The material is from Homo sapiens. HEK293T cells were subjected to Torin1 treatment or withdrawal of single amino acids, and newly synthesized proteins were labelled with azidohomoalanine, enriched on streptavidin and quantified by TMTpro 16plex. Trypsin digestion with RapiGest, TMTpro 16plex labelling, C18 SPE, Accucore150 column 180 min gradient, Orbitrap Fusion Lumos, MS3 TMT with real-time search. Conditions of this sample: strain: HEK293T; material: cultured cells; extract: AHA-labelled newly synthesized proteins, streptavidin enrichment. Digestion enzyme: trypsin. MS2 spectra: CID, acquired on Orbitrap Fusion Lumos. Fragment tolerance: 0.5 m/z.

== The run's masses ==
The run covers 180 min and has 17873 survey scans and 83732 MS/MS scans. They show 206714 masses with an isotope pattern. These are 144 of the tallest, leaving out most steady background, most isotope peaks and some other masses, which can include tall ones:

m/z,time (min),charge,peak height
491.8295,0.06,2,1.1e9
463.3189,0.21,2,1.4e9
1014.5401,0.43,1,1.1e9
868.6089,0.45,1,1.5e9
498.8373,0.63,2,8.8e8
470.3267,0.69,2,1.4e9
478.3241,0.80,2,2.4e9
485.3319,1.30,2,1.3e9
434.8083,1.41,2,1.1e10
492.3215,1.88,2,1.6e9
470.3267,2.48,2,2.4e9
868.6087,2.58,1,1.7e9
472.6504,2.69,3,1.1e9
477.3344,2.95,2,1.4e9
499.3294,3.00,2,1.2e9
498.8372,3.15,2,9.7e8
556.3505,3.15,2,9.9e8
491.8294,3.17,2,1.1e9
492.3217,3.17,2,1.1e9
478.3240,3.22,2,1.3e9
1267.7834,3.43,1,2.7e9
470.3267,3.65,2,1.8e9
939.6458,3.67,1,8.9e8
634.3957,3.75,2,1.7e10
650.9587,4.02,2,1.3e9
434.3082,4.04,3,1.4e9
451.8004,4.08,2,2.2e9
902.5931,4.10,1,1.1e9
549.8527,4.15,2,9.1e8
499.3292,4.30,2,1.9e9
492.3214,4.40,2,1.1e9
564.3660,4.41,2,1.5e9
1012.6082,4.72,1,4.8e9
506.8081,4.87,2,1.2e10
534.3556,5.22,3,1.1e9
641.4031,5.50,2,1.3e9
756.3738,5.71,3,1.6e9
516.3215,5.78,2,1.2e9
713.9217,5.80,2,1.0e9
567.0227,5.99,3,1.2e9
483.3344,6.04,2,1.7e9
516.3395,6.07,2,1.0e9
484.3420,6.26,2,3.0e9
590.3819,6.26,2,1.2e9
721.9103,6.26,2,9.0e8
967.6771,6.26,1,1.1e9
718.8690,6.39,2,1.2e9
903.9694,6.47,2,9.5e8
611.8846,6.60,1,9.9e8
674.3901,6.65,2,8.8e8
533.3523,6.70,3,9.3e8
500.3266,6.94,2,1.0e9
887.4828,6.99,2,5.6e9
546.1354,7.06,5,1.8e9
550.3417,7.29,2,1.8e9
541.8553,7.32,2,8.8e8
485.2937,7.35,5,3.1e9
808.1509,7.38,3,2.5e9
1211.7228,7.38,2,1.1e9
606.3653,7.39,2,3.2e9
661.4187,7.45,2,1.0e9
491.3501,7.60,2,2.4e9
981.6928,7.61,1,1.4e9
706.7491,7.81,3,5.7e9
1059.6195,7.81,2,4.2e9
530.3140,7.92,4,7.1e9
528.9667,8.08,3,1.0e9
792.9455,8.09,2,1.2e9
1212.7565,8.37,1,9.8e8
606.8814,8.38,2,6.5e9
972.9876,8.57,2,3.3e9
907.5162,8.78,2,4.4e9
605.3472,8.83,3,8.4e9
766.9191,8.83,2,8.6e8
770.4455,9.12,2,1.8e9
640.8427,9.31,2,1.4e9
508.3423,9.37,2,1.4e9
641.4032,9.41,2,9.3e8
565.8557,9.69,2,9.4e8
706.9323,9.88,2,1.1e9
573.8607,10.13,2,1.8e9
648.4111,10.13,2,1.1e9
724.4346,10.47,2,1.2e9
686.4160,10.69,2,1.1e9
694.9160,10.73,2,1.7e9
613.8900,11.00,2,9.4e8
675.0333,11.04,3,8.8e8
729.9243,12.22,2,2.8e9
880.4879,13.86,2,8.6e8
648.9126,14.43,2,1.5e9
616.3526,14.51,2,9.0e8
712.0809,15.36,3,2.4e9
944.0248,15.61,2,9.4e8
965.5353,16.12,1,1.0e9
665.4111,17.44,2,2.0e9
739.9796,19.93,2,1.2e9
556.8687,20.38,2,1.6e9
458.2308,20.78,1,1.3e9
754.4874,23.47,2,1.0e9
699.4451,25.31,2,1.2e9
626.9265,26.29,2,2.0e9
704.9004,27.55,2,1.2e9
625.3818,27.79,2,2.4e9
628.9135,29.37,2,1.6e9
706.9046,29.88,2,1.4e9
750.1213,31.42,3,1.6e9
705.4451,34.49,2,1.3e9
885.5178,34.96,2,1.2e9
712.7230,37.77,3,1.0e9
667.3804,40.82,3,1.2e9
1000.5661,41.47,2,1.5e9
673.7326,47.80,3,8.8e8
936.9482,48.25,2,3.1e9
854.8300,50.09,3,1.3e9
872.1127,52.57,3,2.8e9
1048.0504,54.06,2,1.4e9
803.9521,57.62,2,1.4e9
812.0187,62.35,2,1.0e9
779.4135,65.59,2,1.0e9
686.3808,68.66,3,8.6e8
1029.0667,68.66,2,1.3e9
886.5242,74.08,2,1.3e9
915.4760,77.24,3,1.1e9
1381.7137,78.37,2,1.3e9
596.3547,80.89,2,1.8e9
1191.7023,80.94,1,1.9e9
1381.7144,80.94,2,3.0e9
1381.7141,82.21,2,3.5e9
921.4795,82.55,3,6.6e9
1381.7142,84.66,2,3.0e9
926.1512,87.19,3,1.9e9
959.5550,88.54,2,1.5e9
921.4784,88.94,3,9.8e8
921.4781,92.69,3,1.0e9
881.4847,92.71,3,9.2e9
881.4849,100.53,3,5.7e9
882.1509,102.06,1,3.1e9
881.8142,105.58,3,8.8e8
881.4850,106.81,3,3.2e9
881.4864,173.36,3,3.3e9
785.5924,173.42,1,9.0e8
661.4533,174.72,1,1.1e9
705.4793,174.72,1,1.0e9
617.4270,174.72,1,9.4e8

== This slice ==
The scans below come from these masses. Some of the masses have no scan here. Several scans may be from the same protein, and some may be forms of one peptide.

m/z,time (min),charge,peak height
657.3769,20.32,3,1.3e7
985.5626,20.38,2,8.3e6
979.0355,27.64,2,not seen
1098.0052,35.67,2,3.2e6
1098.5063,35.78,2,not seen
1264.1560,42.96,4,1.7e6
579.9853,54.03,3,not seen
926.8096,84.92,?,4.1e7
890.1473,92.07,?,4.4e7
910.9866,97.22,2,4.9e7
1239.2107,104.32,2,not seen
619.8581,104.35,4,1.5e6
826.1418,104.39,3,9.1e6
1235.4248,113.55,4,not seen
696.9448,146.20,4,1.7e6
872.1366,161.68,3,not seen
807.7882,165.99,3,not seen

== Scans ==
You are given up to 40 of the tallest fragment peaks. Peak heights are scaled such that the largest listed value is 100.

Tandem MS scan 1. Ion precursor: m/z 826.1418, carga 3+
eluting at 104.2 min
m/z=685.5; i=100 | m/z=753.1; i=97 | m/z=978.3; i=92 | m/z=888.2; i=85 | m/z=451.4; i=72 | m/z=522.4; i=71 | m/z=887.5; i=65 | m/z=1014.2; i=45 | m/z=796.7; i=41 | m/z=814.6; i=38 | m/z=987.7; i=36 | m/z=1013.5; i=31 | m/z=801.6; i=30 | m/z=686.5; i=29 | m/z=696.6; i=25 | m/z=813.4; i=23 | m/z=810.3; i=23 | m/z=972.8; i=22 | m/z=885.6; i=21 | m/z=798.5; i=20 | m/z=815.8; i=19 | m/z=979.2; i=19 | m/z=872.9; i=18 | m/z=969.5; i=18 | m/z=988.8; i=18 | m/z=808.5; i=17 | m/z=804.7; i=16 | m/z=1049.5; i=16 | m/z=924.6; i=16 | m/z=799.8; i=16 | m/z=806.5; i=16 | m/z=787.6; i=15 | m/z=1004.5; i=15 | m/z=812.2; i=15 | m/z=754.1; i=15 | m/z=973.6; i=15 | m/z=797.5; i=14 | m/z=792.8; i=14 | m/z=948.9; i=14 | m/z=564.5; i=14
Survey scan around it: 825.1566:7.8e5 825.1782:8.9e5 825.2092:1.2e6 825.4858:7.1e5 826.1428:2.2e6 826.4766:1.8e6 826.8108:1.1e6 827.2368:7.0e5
Top hit: [TMTpro]-NLGIVSVTSTDISSLYAK[TMTpro] (99%)
Peak identities:
m/z=685.5; i=100; ion=y3 | m/z=753.1; i=97; ion=b12++ | m/z=978.3; i=92; ion=b16++ | m/z=888.2; i=85; ion=y14++ | m/z=451.4; i=72; ion=y1 | m/z=522.4; i=71; ion=y2 | m/z=887.5; i=65; ion=unassigned | m/z=1014.2; i=45; ion=unassigned | m/z=796.7; i=41; ion=b13++ | m/z=814.6; i=38; ion=unassigned | m/z=987.7; i=36; ion=b7 | m/z=1013.5; i=31; ion=b17++ | m/z=801.6; i=30; ion=b5 | m/z=686.5; i=29; ion=y3 isotope | m/z=696.6; i=25; ion=b11++ | m/z=813.4; i=23; ion=unassigned | m/z=810.3; i=23; ion=unassigned | m/z=972.8; i=22; ion=unassigned | m/z=885.6; i=21; ion=y5 | m/z=798.5; i=20; ion=y4 | m/z=815.8; i=19; ion=unassigned | m/z=979.2; i=19; ion=unassigned | m/z=872.9; i=18; ion=unassigned | m/z=969.5; i=18; ion=unassigned | m/z=988.8; i=18; ion=b7 isotope | m/z=808.5; i=17; ion=unassigned | m/z=804.7; i=16; ion=unassigned | m/z=1049.5; i=16; ion=unassigned | m/z=924.6; i=16; ion=unassigned | m/z=799.8; i=16; ion=unassigned | m/z=806.5; i=16; ion=unassigned | m/z=787.6; i=15; ion=b13-H2O++ | m/z=1004.5; i=15; ion=unassigned | m/z=812.2; i=15; ion=unassigned | m/z=754.1; i=15; ion=unassigned | m/z=973.6; i=15; ion=unassigned | m/z=797.5; i=14; ion=unassigned | m/z=792.8; i=14; ion=unassigned | m/z=948.9; i=14; ion=unassigned | m/z=564.5; i=14; ion=unassigned

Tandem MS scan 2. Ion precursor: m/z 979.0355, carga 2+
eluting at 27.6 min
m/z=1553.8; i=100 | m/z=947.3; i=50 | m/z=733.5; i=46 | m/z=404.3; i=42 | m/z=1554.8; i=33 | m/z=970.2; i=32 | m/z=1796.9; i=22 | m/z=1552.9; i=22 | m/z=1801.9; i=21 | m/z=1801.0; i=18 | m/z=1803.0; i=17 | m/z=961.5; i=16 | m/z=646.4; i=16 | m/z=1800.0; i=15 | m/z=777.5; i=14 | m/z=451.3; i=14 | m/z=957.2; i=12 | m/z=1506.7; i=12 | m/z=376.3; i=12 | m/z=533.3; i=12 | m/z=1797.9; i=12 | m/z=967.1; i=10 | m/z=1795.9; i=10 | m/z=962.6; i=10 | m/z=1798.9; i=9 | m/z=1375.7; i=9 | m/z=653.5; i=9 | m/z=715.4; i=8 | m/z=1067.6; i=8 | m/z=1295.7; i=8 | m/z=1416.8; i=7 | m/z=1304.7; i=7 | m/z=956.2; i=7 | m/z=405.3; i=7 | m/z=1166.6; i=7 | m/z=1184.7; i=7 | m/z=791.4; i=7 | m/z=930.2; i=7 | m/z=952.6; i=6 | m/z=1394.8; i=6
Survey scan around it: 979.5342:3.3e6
Top hit: [TMTpro]-EEVEVAQVQ[Deamidated]VPTPAR (45%); or [TMTpro]-EEVEVAQ[Deamidated]VQVPTPAR (20%)
Peak identities (best match):
m/z=1553.8; i=100; ion=unassigned | m/z=947.3; i=50; ion=unassigned | m/z=733.5; i=46; ion=unassigned | m/z=404.3; i=42; ion=unassigned | m/z=1554.8; i=33; ion=unassigned | m/z=970.2; i=32; ion=precursor-H2O++ | m/z=1796.9; i=22; ion=unassigned | m/z=1552.9; i=22; ion=unassigned | m/z=1801.9; i=21; ion=unassigned | m/z=1801.0; i=18; ion=unassigned | m/z=1803.0; i=17; ion=unassigned | m/z=961.5; i=16; ion=b6 | m/z=646.4; i=16; ion=unassigned | m/z=1800.0; i=15; ion=unassigned | m/z=777.5; i=14; ion=unassigned | m/z=451.3; i=14; ion=unassigned | m/z=957.2; i=12; ion=unassigned | m/z=1506.7; i=12; ion=y14-NH3 | m/z=376.3; i=12; ion=y7-H2O++ | m/z=533.3; i=12; ion=unassigned | m/z=1797.9; i=12; ion=unassigned | m/z=967.1; i=10; ion=unassigned | m/z=1795.9; i=10; ion=unassigned | m/z=962.6; i=10; ion=b6 isotope | m/z=1798.9; i=9; ion=unassigned | m/z=1375.7; i=9; ion=unassigned | m/z=653.5; i=9; ion=unassigned | m/z=715.4; i=8; ion=unassigned | m/z=1067.6; i=8; ion=y10 | m/z=1295.7; i=8; ion=y12 | m/z=1416.8; i=7; ion=b10 | m/z=1304.7; i=7; ion=unassigned | m/z=956.2; i=7; ion=unassigned | m/z=405.3; i=7; ion=unassigned | m/z=1166.6; i=7; ion=y11 | m/z=1184.7; i=7; ion=unassigned | m/z=791.4; i=7; ion=b4 | m/z=930.2; i=7; ion=unassigned | m/z=952.6; i=6; ion=unassigned | m/z=1394.8; i=6; ion=y13

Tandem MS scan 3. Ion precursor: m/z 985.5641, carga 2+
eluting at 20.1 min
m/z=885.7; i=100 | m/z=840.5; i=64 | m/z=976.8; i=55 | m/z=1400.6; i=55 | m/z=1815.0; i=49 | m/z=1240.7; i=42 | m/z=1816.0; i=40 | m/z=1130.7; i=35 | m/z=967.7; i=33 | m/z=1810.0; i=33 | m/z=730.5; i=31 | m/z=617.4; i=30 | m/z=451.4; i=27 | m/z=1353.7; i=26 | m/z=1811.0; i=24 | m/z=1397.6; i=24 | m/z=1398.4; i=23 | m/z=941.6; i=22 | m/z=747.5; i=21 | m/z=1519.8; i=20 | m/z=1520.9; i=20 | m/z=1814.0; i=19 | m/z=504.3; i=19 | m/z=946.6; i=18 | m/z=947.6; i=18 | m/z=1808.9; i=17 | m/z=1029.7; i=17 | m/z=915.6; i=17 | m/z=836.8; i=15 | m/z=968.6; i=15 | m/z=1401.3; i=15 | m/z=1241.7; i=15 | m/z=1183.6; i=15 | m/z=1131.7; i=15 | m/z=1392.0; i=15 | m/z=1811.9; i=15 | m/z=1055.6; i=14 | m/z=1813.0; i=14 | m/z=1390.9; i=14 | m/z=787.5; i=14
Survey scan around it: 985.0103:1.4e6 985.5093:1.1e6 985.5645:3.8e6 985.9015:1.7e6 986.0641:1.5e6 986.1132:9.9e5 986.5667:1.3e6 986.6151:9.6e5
Top hit: [TMTpro]-AQILGGANTPYEK[TMTpro] (99%)
Peak identities:
m/z=885.7; i=100; ion=unassigned | m/z=840.5; i=64; ion=y4 | m/z=976.8; i=55; ion=precursor-H2O++ | m/z=1400.6; i=55; ion=unassigned | m/z=1815.0; i=49; ion=unassigned | m/z=1240.7; i=42; ion=y9 | m/z=1816.0; i=40; ion=unassigned | m/z=1130.7; i=35; ion=b9 | m/z=967.7; i=33; ion=unassigned | m/z=1810.0; i=33; ion=unassigned | m/z=730.5; i=31; ion=b4 | m/z=617.4; i=30; ion=b3 | m/z=451.4; i=27; ion=y1 | m/z=1353.7; i=26; ion=y10 | m/z=1811.0; i=24; ion=unassigned | m/z=1397.6; i=24; ion=unassigned | m/z=1398.4; i=23; ion=unassigned | m/z=941.6; i=22; ion=y5 | m/z=747.5; i=21; ion=unassigned | m/z=1519.8; i=20; ion=b12 | m/z=1520.9; i=20; ion=b12 isotope | m/z=1814.0; i=19; ion=unassigned | m/z=504.3; i=19; ion=b2 | m/z=946.6; i=18; ion=unassigned | m/z=947.6; i=18; ion=unassigned | m/z=1808.9; i=17; ion=unassigned | m/z=1029.7; i=17; ion=b8 | m/z=915.6; i=17; ion=b7 | m/z=836.8; i=15; ion=unassigned | m/z=968.6; i=15; ion=unassigned | m/z=1401.3; i=15; ion=unassigned | m/z=1241.7; i=15; ion=y9 isotope | m/z=1183.6; i=15; ion=y8 | m/z=1131.7; i=15; ion=b9 isotope | m/z=1392.0; i=15; ion=b11 isotope | m/z=1811.9; i=15; ion=unassigned | m/z=1055.6; i=14; ion=y6 | m/z=1813.0; i=14; ion=unassigned | m/z=1390.9; i=14; ion=b11 | m/z=787.5; i=14; ion=b5

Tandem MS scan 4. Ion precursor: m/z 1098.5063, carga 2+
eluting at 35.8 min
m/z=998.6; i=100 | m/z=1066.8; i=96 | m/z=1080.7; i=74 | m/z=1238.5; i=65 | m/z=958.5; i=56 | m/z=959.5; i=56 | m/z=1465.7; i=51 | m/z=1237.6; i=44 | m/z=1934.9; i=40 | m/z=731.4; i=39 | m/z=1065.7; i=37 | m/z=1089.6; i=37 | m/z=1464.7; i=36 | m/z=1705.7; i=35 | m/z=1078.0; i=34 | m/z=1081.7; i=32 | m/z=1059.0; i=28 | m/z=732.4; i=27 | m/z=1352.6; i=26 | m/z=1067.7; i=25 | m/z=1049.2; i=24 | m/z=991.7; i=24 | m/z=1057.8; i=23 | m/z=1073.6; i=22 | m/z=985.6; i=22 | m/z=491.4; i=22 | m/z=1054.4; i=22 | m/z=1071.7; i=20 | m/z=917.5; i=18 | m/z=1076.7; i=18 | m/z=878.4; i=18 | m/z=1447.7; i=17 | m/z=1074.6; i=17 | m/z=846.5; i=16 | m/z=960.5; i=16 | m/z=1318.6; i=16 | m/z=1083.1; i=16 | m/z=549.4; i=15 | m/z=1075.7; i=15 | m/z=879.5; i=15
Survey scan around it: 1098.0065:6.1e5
Top hit: [TMTpro]-ADEEEMLDN[Deamidated]LPEAGDSR (85%)
Peak identities:
m/z=998.6; i=100; ion=unassigned | m/z=1066.8; i=96; ion=unassigned | m/z=1080.7; i=74; ion=unassigned | m/z=1238.5; i=65; ion=unassigned | m/z=958.5; i=56; ion=unassigned | m/z=959.5; i=56; ion=y9 | m/z=1465.7; i=51; ion=b10 | m/z=1237.6; i=44; ion=b8 | m/z=1934.9; i=40; ion=b15 | m/z=731.4; i=39; ion=y7 | m/z=1065.7; i=37; ion=unassigned | m/z=1089.6; i=37; ion=precursor-H2O++ | m/z=1464.7; i=36; ion=unassigned | m/z=1705.7; i=35; ion=y15 | m/z=1078.0; i=34; ion=unassigned | m/z=1081.7; i=32; ion=unassigned | m/z=1059.0; i=28; ion=unassigned | m/z=732.4; i=27; ion=unassigned | m/z=1352.6; i=26; ion=b9 | m/z=1067.7; i=25; ion=unassigned | m/z=1049.2; i=24; ion=unassigned | m/z=991.7; i=24; ion=unassigned | m/z=1057.8; i=23; ion=unassigned | m/z=1073.6; i=22; ion=unassigned | m/z=985.6; i=22; ion=unassigned | m/z=491.4; i=22; ion=b2 | m/z=1054.4; i=22; ion=unassigned | m/z=1071.7; i=20; ion=unassigned | m/z=917.5; i=18; ion=unassigned | m/z=1076.7; i=18; ion=unassigned | m/z=878.4; i=18; ion=b5 | m/z=1447.7; i=17; ion=y13 | m/z=1074.6; i=17; ion=unassigned | m/z=846.5; i=16; ion=unassigned | m/z=960.5; i=16; ion=y9 isotope | m/z=1318.6; i=16; ion=y12 | m/z=1083.1; i=16; ion=unassigned | m/z=549.4; i=15; ion=unassigned | m/z=1075.7; i=15; ion=unassigned | m/z=879.5; i=15; ion=unassigned

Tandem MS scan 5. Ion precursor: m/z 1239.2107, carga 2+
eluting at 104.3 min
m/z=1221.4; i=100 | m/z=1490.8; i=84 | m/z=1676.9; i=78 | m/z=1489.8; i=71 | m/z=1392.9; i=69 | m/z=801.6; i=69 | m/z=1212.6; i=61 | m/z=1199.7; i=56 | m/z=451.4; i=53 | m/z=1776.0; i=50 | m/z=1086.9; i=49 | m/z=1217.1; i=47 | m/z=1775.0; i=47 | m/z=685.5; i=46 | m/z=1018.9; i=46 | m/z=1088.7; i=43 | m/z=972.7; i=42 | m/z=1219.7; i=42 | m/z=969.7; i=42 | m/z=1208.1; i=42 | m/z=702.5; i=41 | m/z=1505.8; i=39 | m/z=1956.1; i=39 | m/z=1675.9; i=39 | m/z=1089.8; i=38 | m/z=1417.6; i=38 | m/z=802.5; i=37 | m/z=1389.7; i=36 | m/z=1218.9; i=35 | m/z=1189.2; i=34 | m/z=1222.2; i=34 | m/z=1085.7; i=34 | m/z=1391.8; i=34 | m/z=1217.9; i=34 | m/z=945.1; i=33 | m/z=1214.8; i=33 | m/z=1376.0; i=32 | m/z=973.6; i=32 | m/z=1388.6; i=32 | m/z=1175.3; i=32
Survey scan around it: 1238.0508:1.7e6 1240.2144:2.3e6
Top hit: [TMTpro]-NLGIVSVTSTDISSLYAK[TMTpro] picked at isotope +1 (99%)
Peak identities:
m/z=1221.4; i=100; ion=unassigned | m/z=1490.8; i=84; ion=unassigned | m/z=1676.9; i=78; ion=unassigned | m/z=1489.8; i=71; ion=y11 | m/z=1392.9; i=69; ion=unassigned | m/z=801.6; i=69; ion=b5 | m/z=1212.6; i=61; ion=unassigned | m/z=1199.7; i=56; ion=unassigned | m/z=451.4; i=53; ion=y1 | m/z=1776.0; i=50; ion=y14 isotope | m/z=1086.9; i=49; ion=unassigned | m/z=1217.1; i=47; ion=unassigned | m/z=1775.0; i=47; ion=y14 | m/z=685.5; i=46; ion=y3 | m/z=1018.9; i=46; ion=unassigned | m/z=1088.7; i=43; ion=b8 | m/z=972.7; i=42; ion=y6 | m/z=1219.7; i=42; ion=unassigned | m/z=969.7; i=42; ion=b7-H2O | m/z=1208.1; i=42; ion=unassigned | m/z=702.5; i=41; ion=b4 | m/z=1505.8; i=39; ion=unassigned | m/z=1956.1; i=39; ion=unassigned | m/z=1675.9; i=39; ion=y13 | m/z=1089.8; i=38; ion=unassigned | m/z=1417.6; i=38; ion=unassigned | m/z=802.5; i=37; ion=b5 isotope | m/z=1389.7; i=36; ion=unassigned | m/z=1218.9; i=35; ion=unassigned | m/z=1189.2; i=34; ion=unassigned | m/z=1222.2; i=34; ion=unassigned | m/z=1085.7; i=34; ion=y7 | m/z=1391.8; i=34; ion=b11 | m/z=1217.9; i=34; ion=unassigned | m/z=945.1; i=33; ion=unassigned | m/z=1214.8; i=33; ion=unassigned | m/z=1376.0; i=32; ion=unassigned | m/z=973.6; i=32; ion=y6 isotope | m/z=1388.6; i=32; ion=unassigned | m/z=1175.3; i=32; ion=unassigned

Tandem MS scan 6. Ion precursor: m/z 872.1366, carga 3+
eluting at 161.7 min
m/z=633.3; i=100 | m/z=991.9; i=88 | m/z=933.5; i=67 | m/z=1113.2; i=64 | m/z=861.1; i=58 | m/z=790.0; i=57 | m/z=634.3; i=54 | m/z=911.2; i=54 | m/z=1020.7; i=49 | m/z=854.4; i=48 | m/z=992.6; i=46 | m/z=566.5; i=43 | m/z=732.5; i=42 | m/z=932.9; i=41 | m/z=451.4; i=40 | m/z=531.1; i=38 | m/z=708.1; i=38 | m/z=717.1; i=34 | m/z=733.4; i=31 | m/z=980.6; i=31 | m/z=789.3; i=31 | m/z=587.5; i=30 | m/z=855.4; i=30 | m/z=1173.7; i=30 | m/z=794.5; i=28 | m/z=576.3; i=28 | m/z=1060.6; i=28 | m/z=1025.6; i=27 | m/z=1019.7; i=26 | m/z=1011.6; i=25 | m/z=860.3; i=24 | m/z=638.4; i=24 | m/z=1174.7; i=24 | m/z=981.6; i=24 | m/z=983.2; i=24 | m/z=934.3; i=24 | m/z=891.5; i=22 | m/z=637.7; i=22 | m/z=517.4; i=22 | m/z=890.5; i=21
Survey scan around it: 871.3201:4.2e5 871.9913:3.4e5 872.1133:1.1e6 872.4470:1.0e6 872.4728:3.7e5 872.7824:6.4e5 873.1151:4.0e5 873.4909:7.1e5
Top hit: [TMTpro]-VSVLESMIDDLQWDIDK[TMTpro] (90%)
Peak identities:
m/z=633.3; i=100; ion=unassigned | m/z=991.9; i=88; ion=unassigned | m/z=933.5; i=67; ion=unassigned | m/z=1113.2; i=64; ion=unassigned | m/z=861.1; i=58; ion=unassigned | m/z=790.0; i=57; ion=unassigned | m/z=634.3; i=54; ion=unassigned | m/z=911.2; i=54; ion=b13++ | m/z=1020.7; i=49; ion=unassigned | m/z=854.4; i=48; ion=unassigned | m/z=992.6; i=46; ion=unassigned | m/z=566.5; i=43; ion=y2 | m/z=732.5; i=42; ion=unassigned | m/z=932.9; i=41; ion=unassigned | m/z=451.4; i=40; ion=y1 | m/z=531.1; i=38; ion=unassigned | m/z=708.1; i=38; ion=unassigned | m/z=717.1; i=34; ion=unassigned | m/z=733.4; i=31; ion=unassigned | m/z=980.6; i=31; ion=y5 | m/z=789.3; i=31; ion=unassigned | m/z=587.5; i=30; ion=unassigned | m/z=855.4; i=30; ion=unassigned | m/z=1173.7; i=30; ion=unassigned | m/z=794.5; i=28; ion=y4 | m/z=576.3; i=28; ion=unassigned | m/z=1060.6; i=28; ion=unassigned | m/z=1025.6; i=27; ion=unassigned | m/z=1019.7; i=26; ion=unassigned | m/z=1011.6; i=25; ion=unassigned | m/z=860.3; i=24; ion=unassigned | m/z=638.4; i=24; ion=unassigned | m/z=1174.7; i=24; ion=unassigned | m/z=981.6; i=24; ion=y5 isotope | m/z=983.2; i=24; ion=unassigned | m/z=934.3; i=24; ion=unassigned | m/z=891.5; i=22; ion=unassigned | m/z=637.7; i=22; ion=unassigned | m/z=517.4; i=22; ion=unassigned | m/z=890.5; i=21; ion=unassigned

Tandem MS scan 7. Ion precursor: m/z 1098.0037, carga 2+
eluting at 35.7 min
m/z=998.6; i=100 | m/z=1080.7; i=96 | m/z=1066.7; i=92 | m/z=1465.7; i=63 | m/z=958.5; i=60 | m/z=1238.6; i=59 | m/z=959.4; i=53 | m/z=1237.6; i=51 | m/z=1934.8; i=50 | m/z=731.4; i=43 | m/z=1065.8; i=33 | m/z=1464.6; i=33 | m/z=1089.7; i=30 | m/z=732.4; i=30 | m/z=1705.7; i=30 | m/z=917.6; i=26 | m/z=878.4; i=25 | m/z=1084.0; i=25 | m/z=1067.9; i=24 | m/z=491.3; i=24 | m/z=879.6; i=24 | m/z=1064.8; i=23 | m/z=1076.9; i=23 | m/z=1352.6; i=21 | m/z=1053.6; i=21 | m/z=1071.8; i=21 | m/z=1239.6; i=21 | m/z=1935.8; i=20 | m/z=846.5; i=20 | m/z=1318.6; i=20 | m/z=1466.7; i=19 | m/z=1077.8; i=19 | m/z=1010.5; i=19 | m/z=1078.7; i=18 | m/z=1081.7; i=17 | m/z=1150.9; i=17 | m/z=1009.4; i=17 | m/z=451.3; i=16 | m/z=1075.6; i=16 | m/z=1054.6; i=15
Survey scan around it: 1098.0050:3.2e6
Relative to scan 4, this peptide measures about 1.01 Da lighter. Shared peaks include scan 4's b2, b5, b8 and y7.
Top hit: [TMTpro]-ADEEEMLDNLPEAGDSR (90%)
Peak identities:
m/z=998.6; i=100; ion=unassigned | m/z=1080.7; i=96; ion=unassigned | m/z=1066.7; i=92; ion=unassigned | m/z=1465.7; i=63; ion=unassigned | m/z=958.5; i=60; ion=y9 | m/z=1238.6; i=59; ion=unassigned | m/z=959.4; i=53; ion=unassigned | m/z=1237.6; i=51; ion=b8 | m/z=1934.8; i=50; ion=unassigned | m/z=731.4; i=43; ion=y7 | m/z=1065.8; i=33; ion=unassigned | m/z=1464.6; i=33; ion=b10 | m/z=1089.7; i=30; ion=unassigned | m/z=732.4; i=30; ion=unassigned | m/z=1705.7; i=30; ion=unassigned | m/z=917.6; i=26; ion=unassigned | m/z=878.4; i=25; ion=b5 | m/z=1084.0; i=25; ion=unassigned | m/z=1067.9; i=24; ion=unassigned | m/z=491.3; i=24; ion=b2 | m/z=879.6; i=24; ion=unassigned | m/z=1064.8; i=23; ion=unassigned | m/z=1076.9; i=23; ion=unassigned | m/z=1352.6; i=21; ion=unassigned | m/z=1053.6; i=21; ion=unassigned | m/z=1071.8; i=21; ion=unassigned | m/z=1239.6; i=21; ion=unassigned | m/z=1935.8; i=20; ion=unassigned | m/z=846.5; i=20; ion=unassigned | m/z=1318.6; i=20; ion=unassigned | m/z=1466.7; i=19; ion=unassigned | m/z=1077.8; i=19; ion=unassigned | m/z=1010.5; i=19; ion=unassigned | m/z=1078.7; i=18; ion=unassigned | m/z=1081.7; i=17; ion=unassigned | m/z=1150.9; i=17; ion=unassigned | m/z=1009.4; i=17; ion=b6 | m/z=451.3; i=16; ion=unassigned | m/z=1075.6; i=16; ion=unassigned | m/z=1054.6; i=15; ion=unassigned

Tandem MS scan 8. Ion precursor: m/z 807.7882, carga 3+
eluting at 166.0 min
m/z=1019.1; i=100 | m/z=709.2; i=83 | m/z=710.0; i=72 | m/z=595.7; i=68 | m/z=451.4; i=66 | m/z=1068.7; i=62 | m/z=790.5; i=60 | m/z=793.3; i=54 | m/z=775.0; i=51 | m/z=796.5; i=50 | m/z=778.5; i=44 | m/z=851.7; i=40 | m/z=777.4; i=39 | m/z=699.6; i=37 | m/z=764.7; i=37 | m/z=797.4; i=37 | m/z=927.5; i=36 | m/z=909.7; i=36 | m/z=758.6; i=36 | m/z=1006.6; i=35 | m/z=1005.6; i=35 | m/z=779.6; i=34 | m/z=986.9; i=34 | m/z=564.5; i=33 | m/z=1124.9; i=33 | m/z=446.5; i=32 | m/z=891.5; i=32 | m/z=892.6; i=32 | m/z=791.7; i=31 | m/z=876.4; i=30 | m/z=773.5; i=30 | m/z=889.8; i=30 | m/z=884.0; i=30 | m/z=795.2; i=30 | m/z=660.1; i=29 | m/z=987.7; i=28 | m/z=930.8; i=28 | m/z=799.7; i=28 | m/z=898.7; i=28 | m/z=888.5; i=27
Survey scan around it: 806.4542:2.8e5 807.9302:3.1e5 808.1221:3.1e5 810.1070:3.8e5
Top hit: [TMTpro]-TMQLLGQLQVEVENFVLR (90%)
Peak identities:
m/z=1019.1; i=100; ion=unassigned | m/z=709.2; i=83; ion=b10++ | m/z=710.0; i=72; ion=unassigned | m/z=595.7; i=68; ion=unassigned | m/z=451.4; i=66; ion=unassigned | m/z=1068.7; i=62; ion=unassigned | m/z=790.5; i=60; ion=unassigned | m/z=793.3; i=54; ion=unassigned | m/z=775.0; i=51; ion=unassigned | m/z=796.5; i=50; ion=unassigned | m/z=778.5; i=44; ion=b4 | m/z=851.7; i=40; ion=unassigned | m/z=777.4; i=39; ion=y6 | m/z=699.6; i=37; ion=unassigned | m/z=764.7; i=37; ion=unassigned | m/z=797.4; i=37; ion=unassigned | m/z=927.5; i=36; ion=unassigned | m/z=909.7; i=36; ion=unassigned | m/z=758.6; i=36; ion=unassigned | m/z=1006.6; i=35; ion=unassigned | m/z=1005.6; i=35; ion=y8 | m/z=779.6; i=34; ion=unassigned | m/z=986.9; i=34; ion=unassigned | m/z=564.5; i=33; ion=unassigned | m/z=1124.9; i=33; ion=unassigned | m/z=446.5; i=32; ion=unassigned | m/z=891.5; i=32; ion=b5 | m/z=892.6; i=32; ion=unassigned | m/z=791.7; i=31; ion=unassigned | m/z=876.4; i=30; ion=y7 | m/z=773.5; i=30; ion=b11++ | m/z=889.8; i=30; ion=unassigned | m/z=884.0; i=30; ion=unassigned | m/z=795.2; i=30; ion=unassigned | m/z=660.1; i=29; ion=unassigned | m/z=987.7; i=28; ion=unassigned | m/z=930.8; i=28; ion=unassigned | m/z=799.7; i=28; ion=unassigned | m/z=898.7; i=28; ion=unassigned | m/z=888.5; i=27; ion=unassigned

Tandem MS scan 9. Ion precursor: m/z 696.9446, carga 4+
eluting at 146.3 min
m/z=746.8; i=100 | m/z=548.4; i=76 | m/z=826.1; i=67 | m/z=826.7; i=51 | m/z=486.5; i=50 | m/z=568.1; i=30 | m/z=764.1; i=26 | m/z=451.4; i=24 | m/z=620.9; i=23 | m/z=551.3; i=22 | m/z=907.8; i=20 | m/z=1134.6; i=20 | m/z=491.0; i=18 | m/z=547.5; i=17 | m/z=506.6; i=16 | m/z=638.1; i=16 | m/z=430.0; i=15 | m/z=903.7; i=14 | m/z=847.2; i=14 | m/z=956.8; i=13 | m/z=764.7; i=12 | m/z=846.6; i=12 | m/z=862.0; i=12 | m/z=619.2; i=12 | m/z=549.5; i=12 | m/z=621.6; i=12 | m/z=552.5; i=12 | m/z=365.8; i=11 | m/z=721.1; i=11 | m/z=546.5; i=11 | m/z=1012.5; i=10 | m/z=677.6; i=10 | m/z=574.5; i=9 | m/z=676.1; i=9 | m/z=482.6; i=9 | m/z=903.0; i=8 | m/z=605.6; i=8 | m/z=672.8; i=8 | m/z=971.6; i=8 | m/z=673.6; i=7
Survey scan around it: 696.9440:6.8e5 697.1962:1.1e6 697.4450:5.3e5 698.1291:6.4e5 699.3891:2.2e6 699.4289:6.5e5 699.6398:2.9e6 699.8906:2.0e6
Top hit: [TMTpro]-LQIAQLYPISIFIK[TMTpro]PK[TMTpro] (99%)
Peak identities:
m/z=746.8; i=100; ion=unassigned | m/z=548.4; i=76; ion=y2 | m/z=826.1; i=67; ion=y9++ | m/z=826.7; i=51; ion=unassigned | m/z=486.5; i=50; ion=b6++ | m/z=568.1; i=30; ion=unassigned | m/z=764.1; i=26; ion=b11-H2O++ | m/z=451.4; i=24; ion=y1 | m/z=620.9; i=23; ion=y5++ | m/z=551.3; i=22; ion=y9+++ | m/z=907.8; i=20; ion=y10++ | m/z=1134.6; i=20; ion=b7 | m/z=491.0; i=18; ion=y3++ | m/z=547.5; i=17; ion=y4++ | m/z=506.6; i=16; ion=unassigned | m/z=638.1; i=16; ion=unassigned | m/z=430.0; i=15; ion=unassigned | m/z=903.7; i=14; ion=unassigned | m/z=847.2; i=14; ion=unassigned | m/z=956.8; i=13; ion=unassigned | m/z=764.7; i=12; ion=unassigned | m/z=846.6; i=12; ion=b12++ | m/z=862.0; i=12; ion=unassigned | m/z=619.2; i=12; ion=unassigned | m/z=549.5; i=12; ion=y2 isotope | m/z=621.6; i=12; ion=unassigned | m/z=552.5; i=12; ion=unassigned | m/z=365.8; i=11; ion=unassigned | m/z=721.1; i=11; ion=y7++ | m/z=546.5; i=11; ion=b2 | m/z=1012.5; i=10; ion=unassigned | m/z=677.6; i=10; ion=y6++ | m/z=574.5; i=9; ion=unassigned | m/z=676.1; i=9; ion=unassigned | m/z=482.6; i=9; ion=unassigned | m/z=903.0; i=8; ion=b13++ | m/z=605.6; i=8; ion=y10+++ | m/z=672.8; i=8; ion=b9++ | m/z=971.6; i=8; ion=b6 | m/z=673.6; i=7; ion=unassigned

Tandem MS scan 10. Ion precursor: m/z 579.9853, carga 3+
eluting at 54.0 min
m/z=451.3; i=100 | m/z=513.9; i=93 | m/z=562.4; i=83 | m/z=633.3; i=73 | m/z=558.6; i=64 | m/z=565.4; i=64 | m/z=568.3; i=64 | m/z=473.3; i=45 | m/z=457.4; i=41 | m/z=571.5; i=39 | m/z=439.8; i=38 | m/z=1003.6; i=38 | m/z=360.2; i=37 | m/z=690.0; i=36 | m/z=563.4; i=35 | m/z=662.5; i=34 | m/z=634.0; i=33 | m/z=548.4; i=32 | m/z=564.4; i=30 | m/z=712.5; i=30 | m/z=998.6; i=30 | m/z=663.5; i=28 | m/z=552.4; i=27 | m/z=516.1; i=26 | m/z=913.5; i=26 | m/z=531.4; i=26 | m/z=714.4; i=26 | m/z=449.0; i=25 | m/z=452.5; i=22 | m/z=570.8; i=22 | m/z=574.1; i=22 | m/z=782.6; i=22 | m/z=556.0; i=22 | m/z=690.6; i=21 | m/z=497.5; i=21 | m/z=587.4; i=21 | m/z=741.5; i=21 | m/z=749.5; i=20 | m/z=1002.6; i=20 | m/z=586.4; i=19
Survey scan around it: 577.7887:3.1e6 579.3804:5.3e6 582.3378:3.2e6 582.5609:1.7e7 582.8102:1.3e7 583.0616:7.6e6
Top hit: [TMTpro]-EVESFQQLLNAR (90%)
Peak identities:
m/z=451.3; i=100; ion=unassigned | m/z=513.9; i=93; ion=unassigned | m/z=562.4; i=83; ion=unassigned | m/z=633.3; i=73; ion=b8++ | m/z=558.6; i=64; ion=unassigned | m/z=565.4; i=64; ion=unassigned | m/z=568.3; i=64; ion=unassigned | m/z=473.3; i=45; ion=y4 | m/z=457.4; i=41; ion=unassigned | m/z=571.5; i=39; ion=unassigned | m/z=439.8; i=38; ion=unassigned | m/z=1003.6; i=38; ion=unassigned | m/z=360.2; i=37; ion=y3 | m/z=690.0; i=36; ion=b9++ | m/z=563.4; i=35; ion=unassigned | m/z=662.5; i=34; ion=b3 | m/z=634.0; i=33; ion=unassigned | m/z=548.4; i=32; ion=unassigned | m/z=564.4; i=30; ion=unassigned | m/z=712.5; i=30; ion=unassigned | m/z=998.6; i=30; ion=unassigned | m/z=663.5; i=28; ion=unassigned | m/z=552.4; i=27; ion=unassigned | m/z=516.1; i=26; ion=unassigned | m/z=913.5; i=26; ion=unassigned | m/z=531.4; i=26; ion=unassigned | m/z=714.4; i=26; ion=y6 | m/z=449.0; i=25; ion=unassigned | m/z=452.5; i=22; ion=unassigned | m/z=570.8; i=22; ion=unassigned | m/z=574.1; i=22; ion=precursor-H2O+++ | m/z=782.6; i=22; ion=b11++ | m/z=556.0; i=22; ion=unassigned | m/z=690.6; i=21; ion=unassigned | m/z=497.5; i=21; ion=unassigned | m/z=587.4; i=21; ion=unassigned | m/z=741.5; i=21; ion=unassigned | m/z=749.5; i=20; ion=b4 | m/z=1002.6; i=20; ion=unassigned | m/z=586.4; i=19; ion=y5

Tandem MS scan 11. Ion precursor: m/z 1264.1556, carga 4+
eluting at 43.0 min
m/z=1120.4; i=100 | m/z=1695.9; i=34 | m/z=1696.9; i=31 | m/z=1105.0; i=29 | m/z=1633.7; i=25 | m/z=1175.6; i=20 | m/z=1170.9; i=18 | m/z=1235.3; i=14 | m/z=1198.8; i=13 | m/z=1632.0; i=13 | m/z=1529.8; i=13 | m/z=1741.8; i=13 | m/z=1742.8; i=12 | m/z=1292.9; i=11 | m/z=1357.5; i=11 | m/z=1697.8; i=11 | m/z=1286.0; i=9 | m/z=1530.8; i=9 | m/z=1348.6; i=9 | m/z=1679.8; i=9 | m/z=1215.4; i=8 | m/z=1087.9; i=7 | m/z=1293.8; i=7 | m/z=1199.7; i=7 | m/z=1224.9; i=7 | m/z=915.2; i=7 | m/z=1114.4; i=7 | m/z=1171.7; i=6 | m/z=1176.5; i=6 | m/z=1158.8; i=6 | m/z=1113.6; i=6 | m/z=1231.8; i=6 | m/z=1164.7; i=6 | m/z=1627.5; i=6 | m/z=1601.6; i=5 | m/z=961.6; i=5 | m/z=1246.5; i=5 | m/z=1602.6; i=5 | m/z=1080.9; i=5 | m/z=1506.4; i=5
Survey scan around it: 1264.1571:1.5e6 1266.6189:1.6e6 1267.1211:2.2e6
Top hit: [TMTpro]-SGSALLQSQSSTEDPK[TMTpro]DEPAELK[TMTpro]PDSEDLSSQSSASK[TMTpro] picked at isotope +1 (40%); or [TMTpro]-SGSALLQSQSSTEDPK[TMTpro]DEPAELK[TMTpro]PDSEDLSSQ[Deamidated]SSASK[TMTpro] (30%); or [TMTpro]-SGSALLQSQ[Deamidated]SSTEDPK[TMTpro]DEPAELK[TMTpro]PDSEDLSSQSSASK[TMTpro] (5%)
Peak identities (best match):
m/z=1120.4; i=100; ion=y23+++ | m/z=1695.9; i=34; ion=b14 | m/z=1696.9; i=31; ion=b14 isotope | m/z=1105.0; i=29; ion=b23+++ | m/z=1633.7; i=25; ion=unassigned | m/z=1175.6; i=20; ion=b25+++ | m/z=1170.9; i=18; ion=b17++ | m/z=1235.3; i=14; ion=unassigned | m/z=1198.8; i=13; ion=y9 | m/z=1632.0; i=13; ion=unassigned | m/z=1529.8; i=13; ion=y12 | m/z=1741.8; i=13; ion=y14 | m/z=1742.8; i=12; ion=y14 isotope | m/z=1292.9; i=11; ion=y19++ | m/z=1357.5; i=11; ion=y20++ | m/z=1697.8; i=11; ion=unassigned | m/z=1286.0; i=9; ion=b28+++ | m/z=1530.8; i=9; ion=y12 isotope | m/z=1348.6; i=9; ion=unassigned | m/z=1679.8; i=9; ion=y23++ | m/z=1215.4; i=8; ion=unassigned | m/z=1087.9; i=7; ion=unassigned | m/z=1293.8; i=7; ion=unassigned | m/z=1199.7; i=7; ion=y9 isotope | m/z=1224.9; i=7; ion=unassigned | m/z=915.2; i=7; ion=unassigned | m/z=1114.4; i=7; ion=unassigned | m/z=1171.7; i=6; ion=unassigned | m/z=1176.5; i=6; ion=unassigned | m/z=1158.8; i=6; ion=unassigned | m/z=1113.6; i=6; ion=unassigned | m/z=1231.8; i=6; ion=unassigned | m/z=1164.7; i=6; ion=unassigned | m/z=1627.5; i=6; ion=unassigned | m/z=1601.6; i=5; ion=unassigned | m/z=961.6; i=5; ion=b7 | m/z=1246.5; i=5; ion=unassigned | m/z=1602.6; i=5; ion=unassigned | m/z=1080.9; i=5; ion=unassigned | m/z=1506.4; i=5; ion=unassigned

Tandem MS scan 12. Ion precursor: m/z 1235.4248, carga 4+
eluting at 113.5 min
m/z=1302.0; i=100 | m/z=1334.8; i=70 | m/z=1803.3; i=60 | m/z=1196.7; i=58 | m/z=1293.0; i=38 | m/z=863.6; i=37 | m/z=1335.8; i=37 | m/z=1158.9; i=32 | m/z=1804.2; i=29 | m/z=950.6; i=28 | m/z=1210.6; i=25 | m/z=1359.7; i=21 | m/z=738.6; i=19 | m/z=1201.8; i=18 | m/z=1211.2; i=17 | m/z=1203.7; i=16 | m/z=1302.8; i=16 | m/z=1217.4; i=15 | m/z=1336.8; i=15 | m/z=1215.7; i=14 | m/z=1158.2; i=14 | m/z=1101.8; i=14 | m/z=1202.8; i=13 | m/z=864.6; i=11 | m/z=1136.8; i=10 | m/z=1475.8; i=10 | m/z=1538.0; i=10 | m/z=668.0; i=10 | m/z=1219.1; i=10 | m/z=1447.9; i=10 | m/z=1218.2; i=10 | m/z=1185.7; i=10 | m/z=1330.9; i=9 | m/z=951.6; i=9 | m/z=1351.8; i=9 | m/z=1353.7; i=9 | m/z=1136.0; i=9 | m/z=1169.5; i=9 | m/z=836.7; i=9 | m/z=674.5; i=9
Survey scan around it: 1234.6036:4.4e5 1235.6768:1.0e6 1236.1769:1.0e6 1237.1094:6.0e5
Top hit: [TMTpro]-SK[TMTpro]PSEPIQPVNTWEISSLPSSTVTSETLPSSLSPSVEK[TMTpro] (90%)
Peak identities:
m/z=1302.0; i=100; ion=b18++ | m/z=1334.8; i=70; ion=y10 | m/z=1803.3; i=60; ion=b28++ | m/z=1196.7; i=58; ion=unassigned | m/z=1293.0; i=38; ion=unassigned | m/z=863.6; i=37; ion=y5 | m/z=1335.8; i=37; ion=y10 isotope | m/z=1158.9; i=32; ion=unassigned | m/z=1804.2; i=29; ion=unassigned | m/z=950.6; i=28; ion=y6 | m/z=1210.6; i=25; ion=unassigned | m/z=1359.7; i=21; ion=unassigned | m/z=738.6; i=19; ion=b8++ | m/z=1201.8; i=18; ion=b16++ | m/z=1211.2; i=17; ion=unassigned | m/z=1203.7; i=16; ion=unassigned | m/z=1302.8; i=16; ion=unassigned | m/z=1217.4; i=15; ion=unassigned | m/z=1336.8; i=15; ion=unassigned | m/z=1215.7; i=14; ion=unassigned | m/z=1158.2; i=14; ion=b15++ | m/z=1101.8; i=14; ion=b14++ | m/z=1202.8; i=13; ion=unassigned | m/z=864.6; i=11; ion=y5 isotope | m/z=1136.8; i=10; ion=unassigned | m/z=1475.8; i=10; ion=b8 | m/z=1538.0; i=10; ion=unassigned | m/z=668.0; i=10; ion=y10++ | m/z=1219.1; i=10; ion=unassigned | m/z=1447.9; i=10; ion=y11 | m/z=1218.2; i=10; ion=unassigned | m/z=1185.7; i=10; ion=unassigned | m/z=1330.9; i=9; ion=b7-NH3 | m/z=951.6; i=9; ion=y6 isotope | m/z=1351.8; i=9; ion=unassigned | m/z=1353.7; i=9; ion=unassigned | m/z=1136.0; i=9; ion=unassigned | m/z=1169.5; i=9; ion=y20++ | m/z=836.7; i=9; ion=b10++ | m/z=674.5; i=9; ion=b7++

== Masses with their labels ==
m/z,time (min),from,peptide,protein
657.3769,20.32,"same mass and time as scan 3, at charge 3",[TMTpro]-AQILGGANTPYEK[TMTpro],UBE2T
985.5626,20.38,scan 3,[TMTpro]-AQILGGANTPYEK[TMTpro],UBE2T
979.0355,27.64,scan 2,[TMTpro]-EEVEVAQVQ[Deamidated]VPTPAR (only a guess),"TRMT1L, if the peptide is right"
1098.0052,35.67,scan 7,[TMTpro]-ADEEEMLDNLPEAGDSR,UBE2T
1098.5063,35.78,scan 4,[TMTpro]-ADEEEMLDN[Deamidated]LPEAGDSR,UBE2T
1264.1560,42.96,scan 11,[TMTpro]-SGSALLQSQSSTEDPK[TMTpro]DEPAELK[TMTpro]PDSEDLSSQSSASK[TMTpro] picked at isotope +1 (only a guess),"RNF20, if the peptide is right"
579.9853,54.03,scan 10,[TMTpro]-EVESFQQLLNAR,VPS52
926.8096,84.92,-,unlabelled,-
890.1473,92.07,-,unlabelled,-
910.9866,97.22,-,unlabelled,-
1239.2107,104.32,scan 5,[TMTpro]-NLGIVSVTSTDISSLYAK[TMTpro] picked at isotope +1,TRMT1L
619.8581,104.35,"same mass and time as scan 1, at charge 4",[TMTpro]-NLGIVSVTSTDISSLYAK[TMTpro],TRMT1L
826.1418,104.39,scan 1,[TMTpro]-NLGIVSVTSTDISSLYAK[TMTpro],TRMT1L
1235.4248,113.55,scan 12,[TMTpro]-SK[TMTpro]PSEPIQPVNTWEISSLPSSTVTSETLPSSLSPSVEK[TMTpro],DLG1
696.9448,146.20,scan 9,[TMTpro]-LQIAQLYPISIFIK[TMTpro]PK[TMTpro],DLG1
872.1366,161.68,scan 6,[TMTpro]-VSVLESMIDDLQWDIDK[TMTpro],RNF20
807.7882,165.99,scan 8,[TMTpro]-TMQLLGQLQVEVENFVLR,VPS52

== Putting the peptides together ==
- Scans 3, 4 and 7: 2 peptides of Ubiquitin-conjugating enzyme E2 T (UBE2T, Q9NPD8). These scans cover residues 36-48 and 157-173 of its 197 residues.
- Scans 8 and 10: 2 peptides of Vacuolar protein sorting-associated protein 52 homolog (VPS52, Q8N1B4). These scans cover residues 532-549 and 585-596 of its 723 residues.
- Scans 9 and 12: 2 peptides of Disks large homolog 1 (DLG1, Q12959). These scans cover residues 70-107 and 818-833 of its 904 residues.